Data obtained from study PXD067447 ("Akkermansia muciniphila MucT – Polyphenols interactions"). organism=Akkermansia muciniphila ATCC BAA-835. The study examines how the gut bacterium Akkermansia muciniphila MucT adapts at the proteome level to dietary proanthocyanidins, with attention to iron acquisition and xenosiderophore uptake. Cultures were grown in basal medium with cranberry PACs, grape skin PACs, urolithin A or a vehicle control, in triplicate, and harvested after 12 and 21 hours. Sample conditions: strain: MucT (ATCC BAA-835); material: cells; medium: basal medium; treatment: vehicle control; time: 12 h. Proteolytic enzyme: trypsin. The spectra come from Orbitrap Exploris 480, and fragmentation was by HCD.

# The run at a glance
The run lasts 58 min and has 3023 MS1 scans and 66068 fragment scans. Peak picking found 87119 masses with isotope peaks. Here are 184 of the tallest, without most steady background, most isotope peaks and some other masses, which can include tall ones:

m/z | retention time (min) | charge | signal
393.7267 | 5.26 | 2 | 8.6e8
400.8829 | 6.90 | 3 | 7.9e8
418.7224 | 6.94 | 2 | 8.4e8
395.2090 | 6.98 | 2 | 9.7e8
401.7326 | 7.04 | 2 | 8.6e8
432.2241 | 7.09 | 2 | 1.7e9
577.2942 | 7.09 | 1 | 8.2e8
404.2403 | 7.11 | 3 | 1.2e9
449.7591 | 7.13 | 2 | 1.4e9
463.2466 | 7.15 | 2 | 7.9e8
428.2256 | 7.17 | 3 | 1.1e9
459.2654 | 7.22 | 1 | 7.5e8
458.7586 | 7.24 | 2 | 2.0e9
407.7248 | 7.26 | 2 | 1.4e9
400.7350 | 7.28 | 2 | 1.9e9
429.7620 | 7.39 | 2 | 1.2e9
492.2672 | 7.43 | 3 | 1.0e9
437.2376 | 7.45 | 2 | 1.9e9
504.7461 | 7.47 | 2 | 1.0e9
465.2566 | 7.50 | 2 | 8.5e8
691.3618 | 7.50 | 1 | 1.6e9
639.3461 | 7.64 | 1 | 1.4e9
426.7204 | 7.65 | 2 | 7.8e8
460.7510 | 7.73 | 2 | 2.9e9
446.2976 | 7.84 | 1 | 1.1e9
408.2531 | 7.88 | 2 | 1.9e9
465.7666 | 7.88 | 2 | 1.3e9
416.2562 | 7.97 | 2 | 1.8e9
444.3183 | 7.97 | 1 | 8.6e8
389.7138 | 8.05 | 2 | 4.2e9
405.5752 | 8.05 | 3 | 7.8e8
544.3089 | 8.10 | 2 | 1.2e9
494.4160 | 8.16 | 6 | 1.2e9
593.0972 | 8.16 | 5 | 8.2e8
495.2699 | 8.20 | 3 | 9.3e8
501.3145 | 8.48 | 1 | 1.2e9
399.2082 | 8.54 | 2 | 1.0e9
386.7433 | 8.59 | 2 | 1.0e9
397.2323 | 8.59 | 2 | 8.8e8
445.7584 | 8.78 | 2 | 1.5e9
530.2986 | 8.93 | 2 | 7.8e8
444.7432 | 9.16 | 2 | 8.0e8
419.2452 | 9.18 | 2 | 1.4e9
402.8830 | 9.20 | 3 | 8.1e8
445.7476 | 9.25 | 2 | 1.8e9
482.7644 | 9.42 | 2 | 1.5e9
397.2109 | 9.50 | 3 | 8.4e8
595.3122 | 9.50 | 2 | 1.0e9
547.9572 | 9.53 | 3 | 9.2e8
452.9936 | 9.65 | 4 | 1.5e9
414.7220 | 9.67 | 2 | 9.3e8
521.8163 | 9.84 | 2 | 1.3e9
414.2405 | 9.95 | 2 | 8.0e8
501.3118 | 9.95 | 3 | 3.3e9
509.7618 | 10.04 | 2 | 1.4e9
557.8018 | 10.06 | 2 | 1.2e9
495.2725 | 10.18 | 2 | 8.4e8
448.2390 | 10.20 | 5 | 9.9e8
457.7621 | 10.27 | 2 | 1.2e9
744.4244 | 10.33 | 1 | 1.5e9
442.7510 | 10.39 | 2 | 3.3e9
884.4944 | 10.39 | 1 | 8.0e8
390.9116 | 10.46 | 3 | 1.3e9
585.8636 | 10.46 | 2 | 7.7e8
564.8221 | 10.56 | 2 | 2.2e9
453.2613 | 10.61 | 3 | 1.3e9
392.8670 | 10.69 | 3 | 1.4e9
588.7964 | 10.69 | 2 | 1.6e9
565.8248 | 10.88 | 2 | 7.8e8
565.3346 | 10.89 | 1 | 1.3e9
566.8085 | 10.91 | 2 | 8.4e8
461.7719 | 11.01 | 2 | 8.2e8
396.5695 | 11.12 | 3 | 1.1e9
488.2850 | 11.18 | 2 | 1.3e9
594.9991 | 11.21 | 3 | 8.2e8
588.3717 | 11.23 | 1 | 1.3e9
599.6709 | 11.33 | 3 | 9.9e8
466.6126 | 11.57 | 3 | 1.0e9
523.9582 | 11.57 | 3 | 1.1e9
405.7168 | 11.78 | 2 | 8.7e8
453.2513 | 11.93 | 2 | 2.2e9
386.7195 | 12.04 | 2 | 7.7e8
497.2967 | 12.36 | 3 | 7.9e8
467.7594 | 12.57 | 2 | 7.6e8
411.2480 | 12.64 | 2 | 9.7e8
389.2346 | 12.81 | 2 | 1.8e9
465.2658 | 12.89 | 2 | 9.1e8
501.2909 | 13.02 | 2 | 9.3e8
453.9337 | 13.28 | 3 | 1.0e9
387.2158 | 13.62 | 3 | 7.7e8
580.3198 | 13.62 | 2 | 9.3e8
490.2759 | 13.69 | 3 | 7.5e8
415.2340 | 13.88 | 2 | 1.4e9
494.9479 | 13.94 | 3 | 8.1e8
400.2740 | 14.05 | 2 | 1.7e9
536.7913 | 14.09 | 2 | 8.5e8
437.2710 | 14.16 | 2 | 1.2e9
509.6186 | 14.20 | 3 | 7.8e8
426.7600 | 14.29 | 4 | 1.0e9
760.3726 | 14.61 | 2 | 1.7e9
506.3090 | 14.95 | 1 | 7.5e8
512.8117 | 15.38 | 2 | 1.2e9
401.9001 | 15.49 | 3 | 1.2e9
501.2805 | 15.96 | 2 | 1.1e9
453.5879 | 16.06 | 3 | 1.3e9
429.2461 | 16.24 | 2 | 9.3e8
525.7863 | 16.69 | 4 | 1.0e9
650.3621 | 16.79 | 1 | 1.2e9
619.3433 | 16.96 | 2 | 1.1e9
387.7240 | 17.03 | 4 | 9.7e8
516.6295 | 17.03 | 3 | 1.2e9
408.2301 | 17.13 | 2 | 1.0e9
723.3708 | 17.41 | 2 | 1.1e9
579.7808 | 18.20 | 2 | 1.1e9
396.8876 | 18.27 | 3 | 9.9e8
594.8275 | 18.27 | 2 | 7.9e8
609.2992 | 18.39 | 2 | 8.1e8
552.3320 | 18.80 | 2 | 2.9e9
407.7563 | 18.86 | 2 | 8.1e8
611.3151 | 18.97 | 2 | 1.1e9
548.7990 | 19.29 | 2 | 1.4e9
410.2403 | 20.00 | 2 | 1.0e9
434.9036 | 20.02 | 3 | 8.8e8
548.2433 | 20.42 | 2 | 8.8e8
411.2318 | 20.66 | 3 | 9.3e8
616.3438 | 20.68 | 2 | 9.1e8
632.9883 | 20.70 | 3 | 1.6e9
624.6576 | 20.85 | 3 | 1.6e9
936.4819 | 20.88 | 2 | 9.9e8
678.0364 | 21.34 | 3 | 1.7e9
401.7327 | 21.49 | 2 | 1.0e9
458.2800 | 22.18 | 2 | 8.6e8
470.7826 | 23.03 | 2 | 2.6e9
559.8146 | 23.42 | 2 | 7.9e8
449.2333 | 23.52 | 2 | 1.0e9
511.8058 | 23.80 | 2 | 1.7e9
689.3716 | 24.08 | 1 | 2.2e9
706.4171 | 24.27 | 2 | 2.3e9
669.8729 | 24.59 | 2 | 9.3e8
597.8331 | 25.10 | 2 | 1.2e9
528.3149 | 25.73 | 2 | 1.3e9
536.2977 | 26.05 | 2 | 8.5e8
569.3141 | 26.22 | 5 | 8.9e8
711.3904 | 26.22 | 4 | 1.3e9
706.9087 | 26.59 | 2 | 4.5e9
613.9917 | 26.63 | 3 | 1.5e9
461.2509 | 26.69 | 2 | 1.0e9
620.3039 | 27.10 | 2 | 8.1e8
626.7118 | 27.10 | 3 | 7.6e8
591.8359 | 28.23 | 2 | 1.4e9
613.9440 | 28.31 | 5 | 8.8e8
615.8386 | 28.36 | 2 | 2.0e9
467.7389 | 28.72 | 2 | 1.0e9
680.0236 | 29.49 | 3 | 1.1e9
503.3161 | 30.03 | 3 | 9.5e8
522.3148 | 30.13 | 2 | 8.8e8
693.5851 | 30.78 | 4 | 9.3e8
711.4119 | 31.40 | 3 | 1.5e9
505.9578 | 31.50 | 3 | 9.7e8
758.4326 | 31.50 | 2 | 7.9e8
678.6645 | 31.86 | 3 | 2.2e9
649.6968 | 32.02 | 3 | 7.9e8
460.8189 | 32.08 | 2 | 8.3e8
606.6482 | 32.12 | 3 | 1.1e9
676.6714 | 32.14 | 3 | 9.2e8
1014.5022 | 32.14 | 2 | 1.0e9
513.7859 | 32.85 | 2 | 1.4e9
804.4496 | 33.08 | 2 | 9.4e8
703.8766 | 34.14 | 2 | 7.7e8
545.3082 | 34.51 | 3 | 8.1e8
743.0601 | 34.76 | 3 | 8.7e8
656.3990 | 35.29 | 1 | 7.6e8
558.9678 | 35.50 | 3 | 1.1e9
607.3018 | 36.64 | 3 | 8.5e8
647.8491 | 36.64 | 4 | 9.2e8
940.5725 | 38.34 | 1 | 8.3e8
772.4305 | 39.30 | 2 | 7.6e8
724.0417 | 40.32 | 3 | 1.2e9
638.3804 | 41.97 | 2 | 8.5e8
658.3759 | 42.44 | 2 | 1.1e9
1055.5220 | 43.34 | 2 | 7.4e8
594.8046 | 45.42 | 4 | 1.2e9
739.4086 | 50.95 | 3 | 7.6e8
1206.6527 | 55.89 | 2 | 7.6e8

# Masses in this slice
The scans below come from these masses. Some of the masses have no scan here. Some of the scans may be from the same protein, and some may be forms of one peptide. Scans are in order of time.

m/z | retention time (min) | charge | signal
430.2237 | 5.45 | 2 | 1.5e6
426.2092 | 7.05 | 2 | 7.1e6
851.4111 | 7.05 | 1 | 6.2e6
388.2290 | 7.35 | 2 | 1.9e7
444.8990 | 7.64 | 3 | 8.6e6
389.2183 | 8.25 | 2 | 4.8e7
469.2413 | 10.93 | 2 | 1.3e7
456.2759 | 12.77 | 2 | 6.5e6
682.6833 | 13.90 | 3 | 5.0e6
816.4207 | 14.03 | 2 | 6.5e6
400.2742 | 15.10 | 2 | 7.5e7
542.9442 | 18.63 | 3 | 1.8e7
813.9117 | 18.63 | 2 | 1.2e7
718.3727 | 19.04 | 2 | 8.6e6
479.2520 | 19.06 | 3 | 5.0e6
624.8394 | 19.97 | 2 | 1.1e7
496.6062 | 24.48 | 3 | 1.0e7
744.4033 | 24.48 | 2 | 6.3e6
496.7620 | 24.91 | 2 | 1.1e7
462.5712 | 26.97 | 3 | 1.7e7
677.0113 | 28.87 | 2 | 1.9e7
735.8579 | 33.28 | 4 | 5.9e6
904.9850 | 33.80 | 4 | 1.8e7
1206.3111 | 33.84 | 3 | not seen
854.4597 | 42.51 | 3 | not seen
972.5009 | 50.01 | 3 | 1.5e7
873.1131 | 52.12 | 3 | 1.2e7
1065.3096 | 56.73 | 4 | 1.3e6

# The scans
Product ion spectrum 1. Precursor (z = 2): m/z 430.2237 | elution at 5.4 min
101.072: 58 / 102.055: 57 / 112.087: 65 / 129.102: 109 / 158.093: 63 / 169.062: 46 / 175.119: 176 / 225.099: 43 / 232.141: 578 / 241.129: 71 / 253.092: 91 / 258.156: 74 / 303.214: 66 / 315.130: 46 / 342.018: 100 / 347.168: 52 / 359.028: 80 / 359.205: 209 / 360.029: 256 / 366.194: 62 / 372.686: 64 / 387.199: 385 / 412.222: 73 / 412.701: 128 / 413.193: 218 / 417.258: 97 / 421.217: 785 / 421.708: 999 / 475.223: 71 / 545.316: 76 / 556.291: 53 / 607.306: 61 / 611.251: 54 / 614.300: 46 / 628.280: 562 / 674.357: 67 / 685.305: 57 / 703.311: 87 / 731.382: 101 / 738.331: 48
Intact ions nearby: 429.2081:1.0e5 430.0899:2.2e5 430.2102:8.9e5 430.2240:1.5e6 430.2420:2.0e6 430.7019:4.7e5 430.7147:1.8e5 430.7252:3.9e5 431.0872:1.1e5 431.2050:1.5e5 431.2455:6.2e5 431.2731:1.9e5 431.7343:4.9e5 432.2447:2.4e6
Best match: QGEQNKR
ID confidence: confident
Peak identities:
- a1, 101.072
- E immonium, 102.055
- R-NH3 immonium, 112.087
- a2, 158.093
- b2-NH3, 169.062
- y1, 175.119
- y2, 303.214
- b3, 315.130
- y6++, 366.194
- y3, 417.258
- parent-H2O++, 421.217
- parent-NH3++, 421.708
- y4, 545.316
- y5, 674.357
- y6, 731.382

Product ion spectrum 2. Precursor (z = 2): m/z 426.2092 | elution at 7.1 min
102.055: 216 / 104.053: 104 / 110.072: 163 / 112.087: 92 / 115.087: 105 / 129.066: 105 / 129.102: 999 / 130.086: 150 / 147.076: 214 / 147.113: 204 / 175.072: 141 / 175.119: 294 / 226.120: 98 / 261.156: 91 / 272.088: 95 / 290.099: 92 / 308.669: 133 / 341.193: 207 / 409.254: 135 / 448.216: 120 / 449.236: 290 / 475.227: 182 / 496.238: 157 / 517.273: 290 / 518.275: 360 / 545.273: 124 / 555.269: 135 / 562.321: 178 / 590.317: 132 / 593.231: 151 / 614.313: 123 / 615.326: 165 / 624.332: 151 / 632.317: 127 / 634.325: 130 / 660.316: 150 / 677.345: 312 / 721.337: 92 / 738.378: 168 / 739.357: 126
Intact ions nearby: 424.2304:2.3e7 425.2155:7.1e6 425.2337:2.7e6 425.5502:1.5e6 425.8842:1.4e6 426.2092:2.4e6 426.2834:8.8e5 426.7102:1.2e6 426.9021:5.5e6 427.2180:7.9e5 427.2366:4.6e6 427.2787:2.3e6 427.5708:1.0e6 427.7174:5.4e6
Best match: SSDISTNK
ID confidence: confident
Peak identities:
- y1-H2O, 129.102
- y1-NH3, 130.086
- a2, 147.076
- y1, 147.113
- b2, 175.072
- y2, 261.156
- b3-H2O, 272.088
- b3, 290.099
- y4, 449.236
- y5, 562.321
- y6-NH3, 660.316
- y6, 677.345

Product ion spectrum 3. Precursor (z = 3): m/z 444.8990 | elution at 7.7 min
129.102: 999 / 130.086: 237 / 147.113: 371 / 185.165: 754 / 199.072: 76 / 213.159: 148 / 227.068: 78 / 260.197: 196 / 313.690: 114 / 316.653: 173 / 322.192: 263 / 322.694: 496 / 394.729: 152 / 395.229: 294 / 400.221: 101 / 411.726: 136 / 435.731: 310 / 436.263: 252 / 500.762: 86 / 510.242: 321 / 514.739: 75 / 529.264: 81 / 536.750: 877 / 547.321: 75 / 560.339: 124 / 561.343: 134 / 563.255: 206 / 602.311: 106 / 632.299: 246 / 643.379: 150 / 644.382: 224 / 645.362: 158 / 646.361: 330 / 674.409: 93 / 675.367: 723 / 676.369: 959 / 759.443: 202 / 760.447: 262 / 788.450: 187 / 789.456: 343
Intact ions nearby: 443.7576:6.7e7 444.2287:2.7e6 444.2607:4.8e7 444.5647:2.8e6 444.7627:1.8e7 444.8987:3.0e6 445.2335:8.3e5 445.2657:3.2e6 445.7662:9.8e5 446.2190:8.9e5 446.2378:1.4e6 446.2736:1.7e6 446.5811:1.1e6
Best match: THRDQRYDLK at M+1
ID confidence: tentative
Peak identities:
- y1-H2O, 129.102
- y1-NH3, 130.086
- y1, 147.113
- y2, 260.197
- y6++, 411.726
- b4, 510.242
- b8++, 536.750
- int DQRY, 563.255

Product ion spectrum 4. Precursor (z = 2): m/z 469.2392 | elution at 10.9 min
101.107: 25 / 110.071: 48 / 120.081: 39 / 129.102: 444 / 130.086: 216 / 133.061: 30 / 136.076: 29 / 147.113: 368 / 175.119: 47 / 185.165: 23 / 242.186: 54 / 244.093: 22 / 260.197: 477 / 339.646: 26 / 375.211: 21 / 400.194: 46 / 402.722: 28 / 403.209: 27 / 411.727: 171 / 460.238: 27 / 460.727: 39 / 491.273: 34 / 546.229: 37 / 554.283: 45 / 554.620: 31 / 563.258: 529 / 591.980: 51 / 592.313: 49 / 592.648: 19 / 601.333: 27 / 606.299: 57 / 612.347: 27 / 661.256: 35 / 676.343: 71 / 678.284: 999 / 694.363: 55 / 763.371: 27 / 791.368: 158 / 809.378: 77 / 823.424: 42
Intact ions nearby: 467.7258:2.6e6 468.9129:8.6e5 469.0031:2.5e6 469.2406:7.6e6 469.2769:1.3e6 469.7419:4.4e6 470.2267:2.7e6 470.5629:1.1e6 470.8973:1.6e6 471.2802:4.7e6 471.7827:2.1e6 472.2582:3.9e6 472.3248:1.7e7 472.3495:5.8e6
Best match: DQRYDLK
ID confidence: confident
Peak identities:
- K immonium, 101.107
- y1-H2O, 129.102
- y1-NH3, 130.086
- Y immonium, 136.076
- y1, 147.113
- y2-H2O, 242.186
- b2, 244.093
- y2, 260.197
- b5++, 339.646
- b3, 400.194
- y6-H2O++, 402.722
- y6++, 411.727
- parent-H2O++, 460.238
- parent-NH3++, 460.727
- b4-NH3, 546.229
- b4, 563.258
- b5-NH3, 661.256
- b5, 678.284
- a6, 763.371
- b6, 791.368

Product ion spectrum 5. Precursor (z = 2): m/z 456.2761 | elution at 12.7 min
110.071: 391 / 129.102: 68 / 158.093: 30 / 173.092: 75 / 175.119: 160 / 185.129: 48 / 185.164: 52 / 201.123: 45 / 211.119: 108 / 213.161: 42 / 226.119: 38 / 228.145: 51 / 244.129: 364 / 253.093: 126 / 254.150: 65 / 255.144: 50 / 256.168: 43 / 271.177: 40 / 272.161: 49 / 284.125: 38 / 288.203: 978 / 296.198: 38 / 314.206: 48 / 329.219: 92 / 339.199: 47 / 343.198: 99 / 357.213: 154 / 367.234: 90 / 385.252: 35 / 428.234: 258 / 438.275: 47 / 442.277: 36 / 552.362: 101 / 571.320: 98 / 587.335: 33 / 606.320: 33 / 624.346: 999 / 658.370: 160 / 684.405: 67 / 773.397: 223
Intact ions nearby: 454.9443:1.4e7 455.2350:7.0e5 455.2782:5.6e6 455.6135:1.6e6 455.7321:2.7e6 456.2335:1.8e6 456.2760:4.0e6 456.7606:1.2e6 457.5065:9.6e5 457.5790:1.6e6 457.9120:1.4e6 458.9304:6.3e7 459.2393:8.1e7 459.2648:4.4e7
Best match: ARIPADIR
ID confidence: confident
Peak identities:
- y1-NH3, 158.093
- y1, 175.119
- b2-NH3, 211.119
- b2, 228.145
- y2-NH3, 271.177
- int PAD, 284.125
- y2, 288.203
- y5, 571.320
- b6, 624.346
- y6, 684.405

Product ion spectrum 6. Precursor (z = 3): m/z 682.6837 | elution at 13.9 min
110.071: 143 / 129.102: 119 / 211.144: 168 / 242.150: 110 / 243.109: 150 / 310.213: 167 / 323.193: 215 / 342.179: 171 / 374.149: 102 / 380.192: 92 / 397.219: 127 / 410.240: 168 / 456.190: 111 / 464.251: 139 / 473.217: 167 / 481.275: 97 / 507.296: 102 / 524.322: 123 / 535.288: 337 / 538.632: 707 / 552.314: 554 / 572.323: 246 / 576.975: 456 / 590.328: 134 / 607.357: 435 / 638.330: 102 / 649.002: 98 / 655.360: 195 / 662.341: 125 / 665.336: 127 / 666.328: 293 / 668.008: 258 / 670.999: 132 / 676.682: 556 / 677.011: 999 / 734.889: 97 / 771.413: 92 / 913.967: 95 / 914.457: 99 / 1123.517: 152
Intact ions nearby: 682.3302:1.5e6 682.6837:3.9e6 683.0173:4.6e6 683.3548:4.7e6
Best match: TTDDKLNDRLNDRINSR
ID confidence: tentative
Peak identities:
- y5++, 323.193
- y9++, 572.323
- y14+++, 576.975
- y16+++, 649.002
- parent-H2O+++, 676.682
- parent-NH3+++, 677.011
- y12-NH3++, 734.889
- y15-NH3++, 913.967

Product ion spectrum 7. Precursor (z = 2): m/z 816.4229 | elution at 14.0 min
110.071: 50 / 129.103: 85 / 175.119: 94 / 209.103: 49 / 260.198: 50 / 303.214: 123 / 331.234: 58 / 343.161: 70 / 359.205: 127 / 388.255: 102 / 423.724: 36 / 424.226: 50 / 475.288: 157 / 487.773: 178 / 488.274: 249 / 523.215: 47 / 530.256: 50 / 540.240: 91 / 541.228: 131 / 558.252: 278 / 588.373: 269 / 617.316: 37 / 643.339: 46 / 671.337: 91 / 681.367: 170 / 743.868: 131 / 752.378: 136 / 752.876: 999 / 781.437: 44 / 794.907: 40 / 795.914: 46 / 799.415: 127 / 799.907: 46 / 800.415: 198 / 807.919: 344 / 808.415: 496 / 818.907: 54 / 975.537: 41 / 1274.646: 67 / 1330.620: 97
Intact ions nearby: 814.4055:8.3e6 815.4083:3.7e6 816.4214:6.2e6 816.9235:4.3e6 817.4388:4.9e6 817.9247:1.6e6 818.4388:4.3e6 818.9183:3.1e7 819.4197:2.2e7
Best match: AAEGLTDSIAERDRK
ID confidence: tentative
Peak identities:
- y1-H2O, 129.103
- y2, 303.214
- b5-H2O, 424.226
- y8++, 487.773
- y11-H2O++, 643.339
- parent-NH3++, 807.919
- parent-NH3++ iso1, 808.415

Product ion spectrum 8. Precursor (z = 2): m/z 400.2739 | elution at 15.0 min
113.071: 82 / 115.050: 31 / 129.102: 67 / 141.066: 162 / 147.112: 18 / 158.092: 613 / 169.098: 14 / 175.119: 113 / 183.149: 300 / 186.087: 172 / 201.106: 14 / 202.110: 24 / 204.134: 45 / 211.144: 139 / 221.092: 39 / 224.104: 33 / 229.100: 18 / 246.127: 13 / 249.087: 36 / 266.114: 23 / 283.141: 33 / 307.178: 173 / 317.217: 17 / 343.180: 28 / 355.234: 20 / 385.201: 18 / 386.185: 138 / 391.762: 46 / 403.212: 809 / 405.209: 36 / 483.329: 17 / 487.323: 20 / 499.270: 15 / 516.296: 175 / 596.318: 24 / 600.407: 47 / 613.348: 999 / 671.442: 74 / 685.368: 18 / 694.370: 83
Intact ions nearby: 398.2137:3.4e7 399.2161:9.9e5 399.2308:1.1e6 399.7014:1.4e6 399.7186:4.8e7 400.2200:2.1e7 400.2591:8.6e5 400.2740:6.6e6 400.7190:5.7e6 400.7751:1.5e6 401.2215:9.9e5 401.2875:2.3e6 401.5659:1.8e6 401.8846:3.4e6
Best match: KLALGLGK
ID confidence: leaning
Peak identities:
- y1-H2O, 129.102
- y1, 147.112
- y2, 204.134
- y3, 317.217
- parent-NH3++, 391.762
- b5, 483.329
- y5, 487.323
- y7, 671.442

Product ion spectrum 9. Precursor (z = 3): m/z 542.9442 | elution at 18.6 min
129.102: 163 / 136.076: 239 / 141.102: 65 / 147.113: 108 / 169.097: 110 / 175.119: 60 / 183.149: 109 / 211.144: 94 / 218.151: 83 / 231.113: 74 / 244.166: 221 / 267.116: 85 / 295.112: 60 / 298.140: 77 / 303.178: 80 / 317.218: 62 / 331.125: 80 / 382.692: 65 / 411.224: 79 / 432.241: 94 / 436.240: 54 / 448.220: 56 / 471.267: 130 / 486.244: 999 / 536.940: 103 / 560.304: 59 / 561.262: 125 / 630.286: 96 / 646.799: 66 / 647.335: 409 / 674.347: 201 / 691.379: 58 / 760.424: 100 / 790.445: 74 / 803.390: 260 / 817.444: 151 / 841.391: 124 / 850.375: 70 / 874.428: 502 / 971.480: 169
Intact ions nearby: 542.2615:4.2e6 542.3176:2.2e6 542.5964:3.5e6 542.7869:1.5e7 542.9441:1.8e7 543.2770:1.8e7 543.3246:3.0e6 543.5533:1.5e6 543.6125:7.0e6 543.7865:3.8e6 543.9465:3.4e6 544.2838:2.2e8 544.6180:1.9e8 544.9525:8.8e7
Best match: QFEKNYGLSQDVAK
ID confidence: confident
Peak identities:
- y1-H2O, 129.102
- Y immonium, 136.076
- y1, 147.113
- y2, 218.151
- y3, 317.218
- int SQD, 331.125
- y4, 432.241
- int NYGL, 448.220
- parent-H2O+++, 536.940
- y5, 560.304
- b5-NH3, 630.286
- b11-H2O++, 646.799
- y6, 647.335
- y7, 760.424
- y8, 817.444
- b7-NH3, 850.375

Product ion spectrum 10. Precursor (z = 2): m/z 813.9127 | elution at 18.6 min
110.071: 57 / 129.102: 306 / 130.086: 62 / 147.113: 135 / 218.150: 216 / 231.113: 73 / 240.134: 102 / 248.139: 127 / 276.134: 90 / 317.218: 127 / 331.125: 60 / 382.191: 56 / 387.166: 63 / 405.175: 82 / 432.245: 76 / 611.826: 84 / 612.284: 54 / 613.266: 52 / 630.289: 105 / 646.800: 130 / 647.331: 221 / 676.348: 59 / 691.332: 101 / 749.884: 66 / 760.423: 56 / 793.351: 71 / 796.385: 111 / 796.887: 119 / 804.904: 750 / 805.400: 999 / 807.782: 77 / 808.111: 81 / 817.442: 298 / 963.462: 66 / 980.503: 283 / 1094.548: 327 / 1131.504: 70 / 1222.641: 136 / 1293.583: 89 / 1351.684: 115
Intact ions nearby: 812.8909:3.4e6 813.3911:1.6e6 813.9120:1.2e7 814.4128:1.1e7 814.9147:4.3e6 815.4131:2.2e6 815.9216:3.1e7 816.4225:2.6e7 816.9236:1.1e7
The same neutral mass as scan 9, in a different charge state and at about the same time. Shared peaks include that scan's y1, y2, y3, y4, y6, y7 and y8.
Best match: QFEKNYGLSQDVAK
ID confidence: confident
Peak identities:
- y1-H2O, 129.102
- y1-NH3, 130.086
- y1, 147.113
- y2, 218.150
- a2, 248.139
- b2, 276.134
- y3, 317.218
- int SQD, 331.125
- b3-H2O, 387.166
- b3, 405.175
- y4, 432.245
- y11++, 611.826
- b5-NH3, 630.289
- b11-H2O++, 646.800
- y6, 647.331
- y12++, 676.348
- y13++, 749.884
- y7, 760.423
- b6-NH3, 793.351
- parent-H2O++, 804.904
- parent-NH3++, 805.400
- y8, 817.442
- b8-NH3, 963.462
- y9, 980.503
- y10, 1094.548
- y11, 1222.641
- b11-NH3, 1293.583
- y12, 1351.684

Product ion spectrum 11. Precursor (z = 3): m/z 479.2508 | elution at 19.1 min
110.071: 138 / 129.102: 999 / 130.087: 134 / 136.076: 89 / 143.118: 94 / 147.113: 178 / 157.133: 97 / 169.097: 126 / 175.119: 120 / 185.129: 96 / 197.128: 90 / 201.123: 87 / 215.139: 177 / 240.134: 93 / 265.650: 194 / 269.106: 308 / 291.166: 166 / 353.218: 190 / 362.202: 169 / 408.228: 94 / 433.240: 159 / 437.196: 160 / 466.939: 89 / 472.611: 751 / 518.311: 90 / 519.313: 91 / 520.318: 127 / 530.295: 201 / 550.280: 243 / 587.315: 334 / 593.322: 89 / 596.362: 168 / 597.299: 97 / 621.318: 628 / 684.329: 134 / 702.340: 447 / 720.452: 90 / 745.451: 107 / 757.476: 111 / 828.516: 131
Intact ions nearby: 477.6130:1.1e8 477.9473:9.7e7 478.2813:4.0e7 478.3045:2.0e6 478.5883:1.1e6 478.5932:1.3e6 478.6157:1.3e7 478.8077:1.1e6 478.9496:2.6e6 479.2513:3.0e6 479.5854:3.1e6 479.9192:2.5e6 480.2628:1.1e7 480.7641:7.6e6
Best match: MHPAIAIDGPAASGK
ID confidence: confident
Peak identities:
- H immonium, 110.071
- y1-H2O, 129.102
- y1-NH3, 130.087
- y1, 147.113
- int AI-CO, 157.133
- int PA, 169.097
- int AI, 185.129
- int PAA, 240.134
- y6++, 265.650
- b2, 269.106
- y3, 291.166
- int PAIA, 353.218
- y4, 362.202
- y5, 433.240
- b4, 437.196
- y6, 530.295
- b5, 550.280
- y7, 587.315
- a6, 593.322
- b6, 621.318
- y8-H2O, 684.329
- y8, 702.340

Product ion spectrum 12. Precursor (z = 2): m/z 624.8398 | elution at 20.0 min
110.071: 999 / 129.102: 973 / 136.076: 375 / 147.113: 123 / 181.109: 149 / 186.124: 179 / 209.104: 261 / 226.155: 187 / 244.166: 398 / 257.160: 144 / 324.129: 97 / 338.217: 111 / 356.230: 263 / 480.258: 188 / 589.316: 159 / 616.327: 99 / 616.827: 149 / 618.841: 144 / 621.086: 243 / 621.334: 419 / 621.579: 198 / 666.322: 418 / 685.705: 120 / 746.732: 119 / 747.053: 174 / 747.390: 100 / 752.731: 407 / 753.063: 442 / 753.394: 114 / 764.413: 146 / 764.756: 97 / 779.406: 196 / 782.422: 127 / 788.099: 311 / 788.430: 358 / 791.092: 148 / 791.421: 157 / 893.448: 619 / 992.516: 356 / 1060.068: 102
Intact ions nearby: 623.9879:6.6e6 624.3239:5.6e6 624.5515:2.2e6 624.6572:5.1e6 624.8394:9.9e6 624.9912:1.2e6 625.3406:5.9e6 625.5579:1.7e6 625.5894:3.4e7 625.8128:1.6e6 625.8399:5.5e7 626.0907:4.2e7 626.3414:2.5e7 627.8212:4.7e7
Best match: AGKVNIADSFAR
ID confidence: confident
Peak identities:
- b3, 257.160
- b4-H2O, 338.217
- b4, 356.230
- y4, 480.258
- y11++, 589.316
- parent-NH3++, 616.327
- parent-NH3++ iso1, 616.827
- y6, 666.322
- y7, 779.406
- y8, 893.448
- y9, 992.516

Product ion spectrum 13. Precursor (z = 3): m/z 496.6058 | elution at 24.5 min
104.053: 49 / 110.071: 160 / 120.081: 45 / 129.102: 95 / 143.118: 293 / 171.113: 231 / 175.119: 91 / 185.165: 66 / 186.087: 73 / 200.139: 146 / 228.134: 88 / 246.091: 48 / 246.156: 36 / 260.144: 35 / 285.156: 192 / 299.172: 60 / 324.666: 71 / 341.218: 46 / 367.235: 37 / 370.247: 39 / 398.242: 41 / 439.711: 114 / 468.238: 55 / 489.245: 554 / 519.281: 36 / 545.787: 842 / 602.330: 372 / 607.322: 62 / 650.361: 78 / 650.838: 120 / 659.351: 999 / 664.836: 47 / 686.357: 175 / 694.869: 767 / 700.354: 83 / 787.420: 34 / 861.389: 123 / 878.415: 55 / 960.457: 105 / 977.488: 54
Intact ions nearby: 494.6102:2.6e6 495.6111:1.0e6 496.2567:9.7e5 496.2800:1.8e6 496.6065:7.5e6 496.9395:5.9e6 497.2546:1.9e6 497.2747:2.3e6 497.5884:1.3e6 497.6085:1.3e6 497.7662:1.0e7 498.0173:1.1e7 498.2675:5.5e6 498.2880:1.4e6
Best match: VANLIVTEERMGR
ID confidence: confident
Peak identities:
- M immonium, 104.053
- a2, 143.118
- b2, 171.113
- y1, 175.119
- int AN, 186.087
- int NL-CO, 200.139
- int NL, 228.134
- y4++, 260.144
- b3, 285.156
- int ANL, 299.172
- y5++, 324.666
- int NLI, 341.218
- a4, 370.247
- b4, 398.242
- y7++, 439.711
- y8++, 489.245
- y4, 519.281
- y9++, 545.787
- y10++, 602.330
- y11-NH3++, 650.838
- y11++, 659.351
- y12-NH3++, 686.357
- y12++, 694.869
- y7-NH3, 861.389
- y7, 878.415
- y8-NH3, 960.457
- y8, 977.488

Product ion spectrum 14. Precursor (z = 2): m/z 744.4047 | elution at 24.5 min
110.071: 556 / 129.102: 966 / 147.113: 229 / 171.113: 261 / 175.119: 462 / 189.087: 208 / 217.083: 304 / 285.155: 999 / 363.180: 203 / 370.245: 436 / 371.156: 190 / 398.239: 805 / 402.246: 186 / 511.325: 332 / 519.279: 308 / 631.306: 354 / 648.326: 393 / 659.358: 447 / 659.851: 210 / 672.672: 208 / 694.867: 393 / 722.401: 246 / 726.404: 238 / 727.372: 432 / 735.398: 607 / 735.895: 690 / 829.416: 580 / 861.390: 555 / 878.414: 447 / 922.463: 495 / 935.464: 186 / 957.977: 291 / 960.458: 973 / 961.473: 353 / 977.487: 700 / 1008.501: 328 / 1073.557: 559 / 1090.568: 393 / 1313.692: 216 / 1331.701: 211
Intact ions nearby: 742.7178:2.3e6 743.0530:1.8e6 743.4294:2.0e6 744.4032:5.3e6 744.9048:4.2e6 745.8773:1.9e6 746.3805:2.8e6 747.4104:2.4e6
Same neutral mass as scan 13, at another charge and at about the same time. Recurring here: scan 13's b3, b4, y1, y4, y7, y8, y11++ and y12++.
Best match: VANLIVTEERMGR
ID confidence: confident
Peak identities:
- b2, 171.113
- y1, 175.119
- b3, 285.155
- y3, 363.180
- a4, 370.245
- b4, 398.239
- b5, 511.325
- y4, 519.279
- y5-NH3, 631.306
- y5, 648.326
- y11++, 659.358
- y12++, 694.867
- parent-H2O++, 735.398
- parent-NH3++, 735.895
- y7-NH3, 861.390
- y7, 878.414
- y8-NH3, 960.458
- y8, 977.487
- y9, 1090.568
- b12, 1313.692

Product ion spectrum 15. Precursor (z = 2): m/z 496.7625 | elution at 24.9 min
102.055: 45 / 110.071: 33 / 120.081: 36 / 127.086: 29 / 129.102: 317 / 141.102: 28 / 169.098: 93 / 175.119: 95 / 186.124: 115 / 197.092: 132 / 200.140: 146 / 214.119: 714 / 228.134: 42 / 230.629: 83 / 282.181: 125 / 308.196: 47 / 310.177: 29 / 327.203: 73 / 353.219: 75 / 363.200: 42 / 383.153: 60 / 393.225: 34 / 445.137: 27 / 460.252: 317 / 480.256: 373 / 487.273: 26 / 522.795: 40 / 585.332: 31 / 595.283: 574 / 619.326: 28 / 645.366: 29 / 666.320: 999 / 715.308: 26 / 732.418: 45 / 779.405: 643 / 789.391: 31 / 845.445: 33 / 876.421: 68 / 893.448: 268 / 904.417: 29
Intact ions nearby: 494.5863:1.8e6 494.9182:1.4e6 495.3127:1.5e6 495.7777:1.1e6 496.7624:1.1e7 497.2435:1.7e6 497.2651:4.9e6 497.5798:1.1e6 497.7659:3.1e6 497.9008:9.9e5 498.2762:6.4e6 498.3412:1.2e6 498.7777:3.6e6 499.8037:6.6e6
Relative to scan 12, the neutral mass is about 256.15 Da lighter. The peaks in common include scan 12's y4, y6, y7 and y8.
Best match: VNIADSFAR
ID confidence: confident
Peak identities:
- F immonium, 120.081
- y1, 175.119
- a2, 186.124
- b2-NH3, 197.092
- int NI-CO, 200.140
- b2, 214.119
- int NI, 228.134
- b3-NH3, 310.177
- b3, 327.203
- y3, 393.225
- y4, 480.256
- y5, 595.283
- y6, 666.320
- y7, 779.405
- y8-NH3, 876.421
- y8, 893.448

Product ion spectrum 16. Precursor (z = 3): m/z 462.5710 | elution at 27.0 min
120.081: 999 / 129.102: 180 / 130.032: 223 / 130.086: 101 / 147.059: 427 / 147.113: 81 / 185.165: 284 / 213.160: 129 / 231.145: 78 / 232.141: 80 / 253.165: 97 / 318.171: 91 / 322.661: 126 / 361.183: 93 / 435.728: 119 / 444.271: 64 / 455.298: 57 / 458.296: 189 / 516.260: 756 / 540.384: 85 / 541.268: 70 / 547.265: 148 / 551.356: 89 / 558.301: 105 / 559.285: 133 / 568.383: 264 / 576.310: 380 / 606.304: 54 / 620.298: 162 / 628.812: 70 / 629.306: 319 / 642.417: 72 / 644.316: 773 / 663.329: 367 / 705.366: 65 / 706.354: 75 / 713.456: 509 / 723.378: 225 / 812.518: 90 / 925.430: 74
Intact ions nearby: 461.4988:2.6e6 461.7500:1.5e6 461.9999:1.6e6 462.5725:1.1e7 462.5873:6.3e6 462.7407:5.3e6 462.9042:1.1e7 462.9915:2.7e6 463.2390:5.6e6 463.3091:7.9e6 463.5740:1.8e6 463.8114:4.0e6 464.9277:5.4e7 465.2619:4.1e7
Best match: none found

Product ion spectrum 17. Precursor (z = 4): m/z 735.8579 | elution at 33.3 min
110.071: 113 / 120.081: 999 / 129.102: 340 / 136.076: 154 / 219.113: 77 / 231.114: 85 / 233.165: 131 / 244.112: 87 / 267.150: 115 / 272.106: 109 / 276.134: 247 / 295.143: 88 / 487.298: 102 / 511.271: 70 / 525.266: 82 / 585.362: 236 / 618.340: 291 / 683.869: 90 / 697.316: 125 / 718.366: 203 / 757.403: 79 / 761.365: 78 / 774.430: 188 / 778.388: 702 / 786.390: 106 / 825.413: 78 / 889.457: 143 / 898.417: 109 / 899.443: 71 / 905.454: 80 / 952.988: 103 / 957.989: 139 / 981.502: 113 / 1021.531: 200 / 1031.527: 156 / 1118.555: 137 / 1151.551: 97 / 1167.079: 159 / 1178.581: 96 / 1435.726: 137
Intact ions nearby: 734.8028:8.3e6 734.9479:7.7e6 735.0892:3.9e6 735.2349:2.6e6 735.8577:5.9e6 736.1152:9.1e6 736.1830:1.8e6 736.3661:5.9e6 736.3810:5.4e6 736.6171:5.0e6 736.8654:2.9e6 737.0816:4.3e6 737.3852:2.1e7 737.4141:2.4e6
Best match: unknown
Some peaks fit a peptide that may have been co-isolated: KTLEIPADAKGNQFYLDFDGVMSRPK, 4+, precursor 735.88. Ions: y4 487.298, b5 585.362, y5 618.340, y7 774.430, y8 889.457, y10 1151.551

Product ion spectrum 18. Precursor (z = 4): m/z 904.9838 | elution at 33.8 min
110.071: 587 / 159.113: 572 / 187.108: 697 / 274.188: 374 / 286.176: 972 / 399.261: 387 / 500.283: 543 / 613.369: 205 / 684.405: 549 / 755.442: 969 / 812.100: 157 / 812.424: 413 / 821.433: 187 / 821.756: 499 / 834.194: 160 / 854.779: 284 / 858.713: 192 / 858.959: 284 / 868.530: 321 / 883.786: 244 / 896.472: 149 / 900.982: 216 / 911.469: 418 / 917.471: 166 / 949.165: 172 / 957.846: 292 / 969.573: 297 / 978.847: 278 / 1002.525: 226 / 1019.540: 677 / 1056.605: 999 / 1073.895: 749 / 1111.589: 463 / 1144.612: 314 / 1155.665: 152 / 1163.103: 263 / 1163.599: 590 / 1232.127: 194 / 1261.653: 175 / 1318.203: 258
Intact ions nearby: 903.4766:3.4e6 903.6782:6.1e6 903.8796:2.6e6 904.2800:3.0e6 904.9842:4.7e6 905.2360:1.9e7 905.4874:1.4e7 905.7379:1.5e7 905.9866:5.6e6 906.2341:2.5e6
Best match: SVVLYGQHVLGEELTSRQVNDHVSTIAAIPEVR
ID confidence: fairly confident
Peak identities:
- H immonium, 110.071
- a2, 159.113
- b2, 187.108
- y2, 274.188
- b3, 286.176
- b4, 399.261
- y4, 500.283
- y5, 613.369
- y6, 684.405
- y7, 755.442
- y8, 868.530
- y9, 969.573
- y10, 1056.605
- y11, 1155.665
- b21++, 1163.103
- b21++ iso1, 1163.599

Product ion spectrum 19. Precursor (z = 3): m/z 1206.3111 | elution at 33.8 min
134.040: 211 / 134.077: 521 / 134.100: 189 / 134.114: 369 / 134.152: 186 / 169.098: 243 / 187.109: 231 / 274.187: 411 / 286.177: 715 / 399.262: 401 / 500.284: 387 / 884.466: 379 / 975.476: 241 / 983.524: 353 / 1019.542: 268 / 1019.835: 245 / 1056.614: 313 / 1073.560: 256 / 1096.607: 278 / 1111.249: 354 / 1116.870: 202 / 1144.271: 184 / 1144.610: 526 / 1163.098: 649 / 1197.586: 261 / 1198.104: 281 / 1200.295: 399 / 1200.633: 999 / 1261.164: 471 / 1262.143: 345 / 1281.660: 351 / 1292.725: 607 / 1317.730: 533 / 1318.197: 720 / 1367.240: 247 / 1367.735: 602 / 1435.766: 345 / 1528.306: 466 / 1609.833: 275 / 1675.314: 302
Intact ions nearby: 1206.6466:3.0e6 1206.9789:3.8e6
Same neutral mass as scan 18, at another charge and at about the same time. Shared peaks include scan 18's b2, b3, b4, b21++, y2, y4 and y10.
Best match: SVVLYGQHVLGEELTSRQVNDHVSTIAAIPEVR
ID confidence: fairly confident
Peak identities:
- b2-H2O, 169.098
- b2, 187.109
- y2, 274.187
- b3, 286.177
- b4, 399.262
- y4, 500.284
- b8, 884.466
- b9, 983.524
- y10, 1056.614
- b10, 1096.607
- y30+++, 1111.249
- y31+++, 1144.271
- y31+++ iso1, 1144.610
- b21++, 1163.098
- parent-H2O+++, 1200.295
- parent-NH3+++, 1200.633
- y23++, 1261.164
- y12, 1292.725
- y25++, 1367.240
- y25++ iso1, 1367.735
- y26++, 1435.766
- y28++, 1528.306
- y29++, 1609.833

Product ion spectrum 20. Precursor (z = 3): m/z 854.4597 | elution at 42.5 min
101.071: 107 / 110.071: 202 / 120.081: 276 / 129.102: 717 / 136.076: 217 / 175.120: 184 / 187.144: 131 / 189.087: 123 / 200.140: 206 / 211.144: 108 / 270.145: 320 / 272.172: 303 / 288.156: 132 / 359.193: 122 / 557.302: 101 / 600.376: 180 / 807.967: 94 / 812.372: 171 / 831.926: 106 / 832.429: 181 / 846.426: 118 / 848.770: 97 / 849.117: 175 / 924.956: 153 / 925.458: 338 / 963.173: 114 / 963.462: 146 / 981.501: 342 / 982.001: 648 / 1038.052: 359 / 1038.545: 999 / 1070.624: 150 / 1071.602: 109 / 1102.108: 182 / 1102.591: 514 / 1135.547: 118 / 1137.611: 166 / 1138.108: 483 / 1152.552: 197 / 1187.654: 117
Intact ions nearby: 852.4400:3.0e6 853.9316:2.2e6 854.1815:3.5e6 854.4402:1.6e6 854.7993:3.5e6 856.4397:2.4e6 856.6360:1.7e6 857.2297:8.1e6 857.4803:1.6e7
Best match: STVAKLIADRLGYTFINTGAMYR
ID confidence: fairly confident
Peak identities:
- F immonium, 120.081
- Y immonium, 136.076
- y1, 175.120
- b2, 189.087
- int AK, 200.140
- b3-H2O, 270.145
- b3, 288.156
- b4, 359.193
- b6, 600.376
- y7, 812.372
- y14++, 831.926
- y14++ iso1, 832.429
- y16++, 924.956
- y8, 925.458
- y17++, 981.501
- y17++ iso1, 982.001
- y18++, 1038.052
- y20++, 1137.611

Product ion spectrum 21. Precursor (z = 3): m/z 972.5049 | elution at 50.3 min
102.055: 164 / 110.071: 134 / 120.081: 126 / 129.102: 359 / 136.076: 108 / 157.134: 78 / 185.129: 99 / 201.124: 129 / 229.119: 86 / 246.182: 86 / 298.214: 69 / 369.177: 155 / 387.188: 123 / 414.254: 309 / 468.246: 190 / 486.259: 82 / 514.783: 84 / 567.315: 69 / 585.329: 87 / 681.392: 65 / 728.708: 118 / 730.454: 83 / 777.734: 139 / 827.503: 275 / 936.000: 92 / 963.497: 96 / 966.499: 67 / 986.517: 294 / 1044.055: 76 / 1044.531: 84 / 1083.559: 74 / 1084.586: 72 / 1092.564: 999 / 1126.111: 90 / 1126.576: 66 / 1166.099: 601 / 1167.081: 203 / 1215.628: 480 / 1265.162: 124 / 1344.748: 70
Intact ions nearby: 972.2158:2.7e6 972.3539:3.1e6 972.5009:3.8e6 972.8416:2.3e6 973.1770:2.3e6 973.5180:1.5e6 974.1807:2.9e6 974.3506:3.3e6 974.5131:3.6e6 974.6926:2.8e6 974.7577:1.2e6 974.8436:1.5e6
Best match: DIGTVVFPDTPFKYFVTASEEVRAAR
ID confidence: fairly confident
Peak identities:
- E immonium, 102.055
- F immonium, 120.081
- Y immonium, 136.076
- a2, 201.124
- b2, 229.119
- b4-H2O, 369.177
- b4, 387.188
- b5-H2O, 468.246
- b5, 486.259
- b6-H2O, 567.315
- b6, 585.329
- y16++, 936.000
- parent-H2O+++, 966.499
- y17++, 986.517
- y19-H2O++, 1083.559
- y19++, 1092.564
- y20++, 1166.099
- y21++, 1215.628
- y22++, 1265.162

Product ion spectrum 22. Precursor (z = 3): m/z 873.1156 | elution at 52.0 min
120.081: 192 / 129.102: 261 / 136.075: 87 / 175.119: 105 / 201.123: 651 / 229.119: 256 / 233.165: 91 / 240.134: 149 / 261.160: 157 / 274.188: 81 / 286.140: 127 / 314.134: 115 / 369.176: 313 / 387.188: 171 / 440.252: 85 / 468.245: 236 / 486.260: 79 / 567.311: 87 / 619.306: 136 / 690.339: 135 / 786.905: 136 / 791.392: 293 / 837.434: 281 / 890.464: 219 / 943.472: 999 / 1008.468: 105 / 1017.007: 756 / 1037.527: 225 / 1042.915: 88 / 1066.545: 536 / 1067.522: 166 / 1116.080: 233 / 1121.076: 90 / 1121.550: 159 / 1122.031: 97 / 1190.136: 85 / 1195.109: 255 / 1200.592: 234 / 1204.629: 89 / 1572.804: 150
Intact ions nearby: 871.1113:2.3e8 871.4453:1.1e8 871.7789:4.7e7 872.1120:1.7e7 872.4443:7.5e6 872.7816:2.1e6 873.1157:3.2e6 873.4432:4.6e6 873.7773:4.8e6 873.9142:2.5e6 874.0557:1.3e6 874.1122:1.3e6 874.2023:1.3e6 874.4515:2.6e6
Relative to scan 21, this peptide measures about 298.17 Da lighter. The peaks in common include scan 21's b2, b4 and b5. Moved by the same mass, divided by the ion's charge: scan 21's y16++ to 786.905 (y13++ here), y17++ to 837.434 (y14++ here), y19++ to 943.472 (y16++ here), y20++ to 1017.007 (y17++ here), y21++ to 1066.545 (y18++ here).
Best match: DIGTVVFPDTPFKYFVTASEEVR
ID confidence: confident
Peak identities:
- F immonium, 120.081
- Y immonium, 136.075
- y1, 175.119
- a2, 201.123
- b2, 229.119
- y2, 274.188
- b3, 286.140
- int PDT, 314.134
- b4-H2O, 369.176
- b4, 387.188
- b5-H2O, 468.245
- b5, 486.260
- b6-H2O, 567.311
- y5, 619.306
- y6, 690.339
- y13++, 786.905
- y7, 791.392
- y14++, 837.434
- y8, 890.464
- y16++, 943.472
- y17++, 1017.007
- y9, 1037.527
- y18++, 1066.545
- y19++, 1116.080
- y21++, 1195.109
- y10, 1200.592
- y13, 1572.804

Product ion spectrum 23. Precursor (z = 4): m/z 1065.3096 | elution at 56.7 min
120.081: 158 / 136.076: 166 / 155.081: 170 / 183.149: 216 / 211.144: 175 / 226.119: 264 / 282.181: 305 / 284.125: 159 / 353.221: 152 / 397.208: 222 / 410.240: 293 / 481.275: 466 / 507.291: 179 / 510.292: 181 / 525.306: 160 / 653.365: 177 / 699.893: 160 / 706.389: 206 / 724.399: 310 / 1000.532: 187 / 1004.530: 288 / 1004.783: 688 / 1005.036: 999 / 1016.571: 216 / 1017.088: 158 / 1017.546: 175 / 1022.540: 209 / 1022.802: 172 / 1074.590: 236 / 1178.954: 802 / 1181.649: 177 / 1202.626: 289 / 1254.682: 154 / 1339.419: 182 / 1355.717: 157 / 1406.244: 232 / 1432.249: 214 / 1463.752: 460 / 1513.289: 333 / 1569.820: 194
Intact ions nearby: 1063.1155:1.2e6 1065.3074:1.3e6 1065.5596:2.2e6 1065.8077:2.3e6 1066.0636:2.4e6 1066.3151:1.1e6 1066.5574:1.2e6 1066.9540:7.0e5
Best match: ATAPLAQAPDALLVDTSDM[Oxidation]TIDQVVRFITDNIQQKLSSR
ID confidence: fairly confident
Peak identities:
- F immonium, 120.081
- b2-H2O, 155.081
- int PL-CO, 183.149
- int PL, 211.144
- b3-H2O, 226.119
- int APD, 284.125
- int APLA, 353.221
- b6-H2O, 507.291
- b6, 525.306
- b7, 653.365
- b8-H2O, 706.389
- b8, 724.399
- y36++++, 1004.530
- y36++++ iso1, 1004.783
- y36++++ iso2, 1005.036
- y17++, 1016.571
- y31+++, 1178.954
- y32+++, 1202.626
- y21++, 1254.682
- y23++, 1355.717
- y24++, 1406.244
- y25++, 1463.752
- y26++, 1513.289
- y27++, 1569.820

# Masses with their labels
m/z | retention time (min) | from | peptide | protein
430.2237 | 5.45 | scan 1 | QGEQNKR | histidine kinase (B2UQF6)
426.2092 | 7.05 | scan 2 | SSDISTNK | smpB
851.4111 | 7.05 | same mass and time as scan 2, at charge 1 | SSDISTNK | smpB
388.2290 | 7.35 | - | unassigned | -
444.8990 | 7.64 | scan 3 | THRDQRYDLK at M+1 (uncertain) | smpB, if the peptide is right
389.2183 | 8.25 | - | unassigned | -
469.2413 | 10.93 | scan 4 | DQRYDLK | smpB
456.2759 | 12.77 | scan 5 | ARIPADIR | Uncharacterized protein (B2UPB3)
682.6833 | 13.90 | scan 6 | TTDDKLNDRLNDRINSR (uncertain) | Putative transcriptional regulator (B2UMW3), if the peptide is right
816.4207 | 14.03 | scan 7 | AAEGLTDSIAERDRK (uncertain) | cmk, if the peptide is right
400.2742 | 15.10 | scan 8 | KLALGLGK (uncertain) | smpB, if the peptide is right
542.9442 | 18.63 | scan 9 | QFEKNYGLSQDVAK | histidine kinase (B2UQF6)
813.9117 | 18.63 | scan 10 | QFEKNYGLSQDVAK | histidine kinase (B2UQF6)
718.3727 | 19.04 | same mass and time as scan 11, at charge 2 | MHPAIAIDGPAASGK | cmk
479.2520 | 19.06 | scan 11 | MHPAIAIDGPAASGK | cmk
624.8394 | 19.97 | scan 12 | AGKVNIADSFAR | smpB
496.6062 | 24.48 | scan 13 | VANLIVTEERMGR | Uncharacterized protein (B2UPB3)
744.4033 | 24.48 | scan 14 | VANLIVTEERMGR | Uncharacterized protein (B2UPB3)
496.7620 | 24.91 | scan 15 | VNIADSFAR | smpB
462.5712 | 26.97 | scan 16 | unassigned | -
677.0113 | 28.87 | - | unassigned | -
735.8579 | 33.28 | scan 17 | unassigned | -
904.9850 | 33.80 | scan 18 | SVVLYGQHVLGEELTSRQVNDHVSTIAAIPEVR | cmk
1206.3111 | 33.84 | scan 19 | SVVLYGQHVLGEELTSRQVNDHVSTIAAIPEVR | cmk
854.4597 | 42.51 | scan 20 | STVAKLIADRLGYTFINTGAMYR | cmk
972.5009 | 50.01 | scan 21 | DIGTVVFPDTPFKYFVTASEEVRAAR | cmk
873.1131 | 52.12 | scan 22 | DIGTVVFPDTPFKYFVTASEEVR | cmk
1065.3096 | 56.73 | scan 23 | ATAPLAQAPDALLVDTSDM[Oxidation]TIDQVVRFITDNIQQKLSSR | cmk

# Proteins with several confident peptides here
- Scans 1, 9 and 10: 2 peptides of histidine kinase (Amuc_0858, B2UQF6). These scans cover residues 38-44 and 234-247 of its 480 residues.
- Scans 2, 4, 12 and 15: 4 peptides of SsrA-binding protein (smpB, B2ULK9). These scans cover residues 2-9, 37-48 and 128-134 of its 152 residues. Scans 3 and 8 may belong here too.
- Scans 5, 13 and 14: 2 peptides of Uncharacterized protein (Amuc_2075, B2UPB3). These scans cover residues 84-104 of its 214 residues.
- Scans 11, 18, 19, 20, 21, 22 and 23: 6 peptides of Cytidylate kinase (cmk, B2UPF4). These scans cover residues 1-38, 75-107, 129-154 and 175-213 of its 213 residues. Scan 7 may belong here too.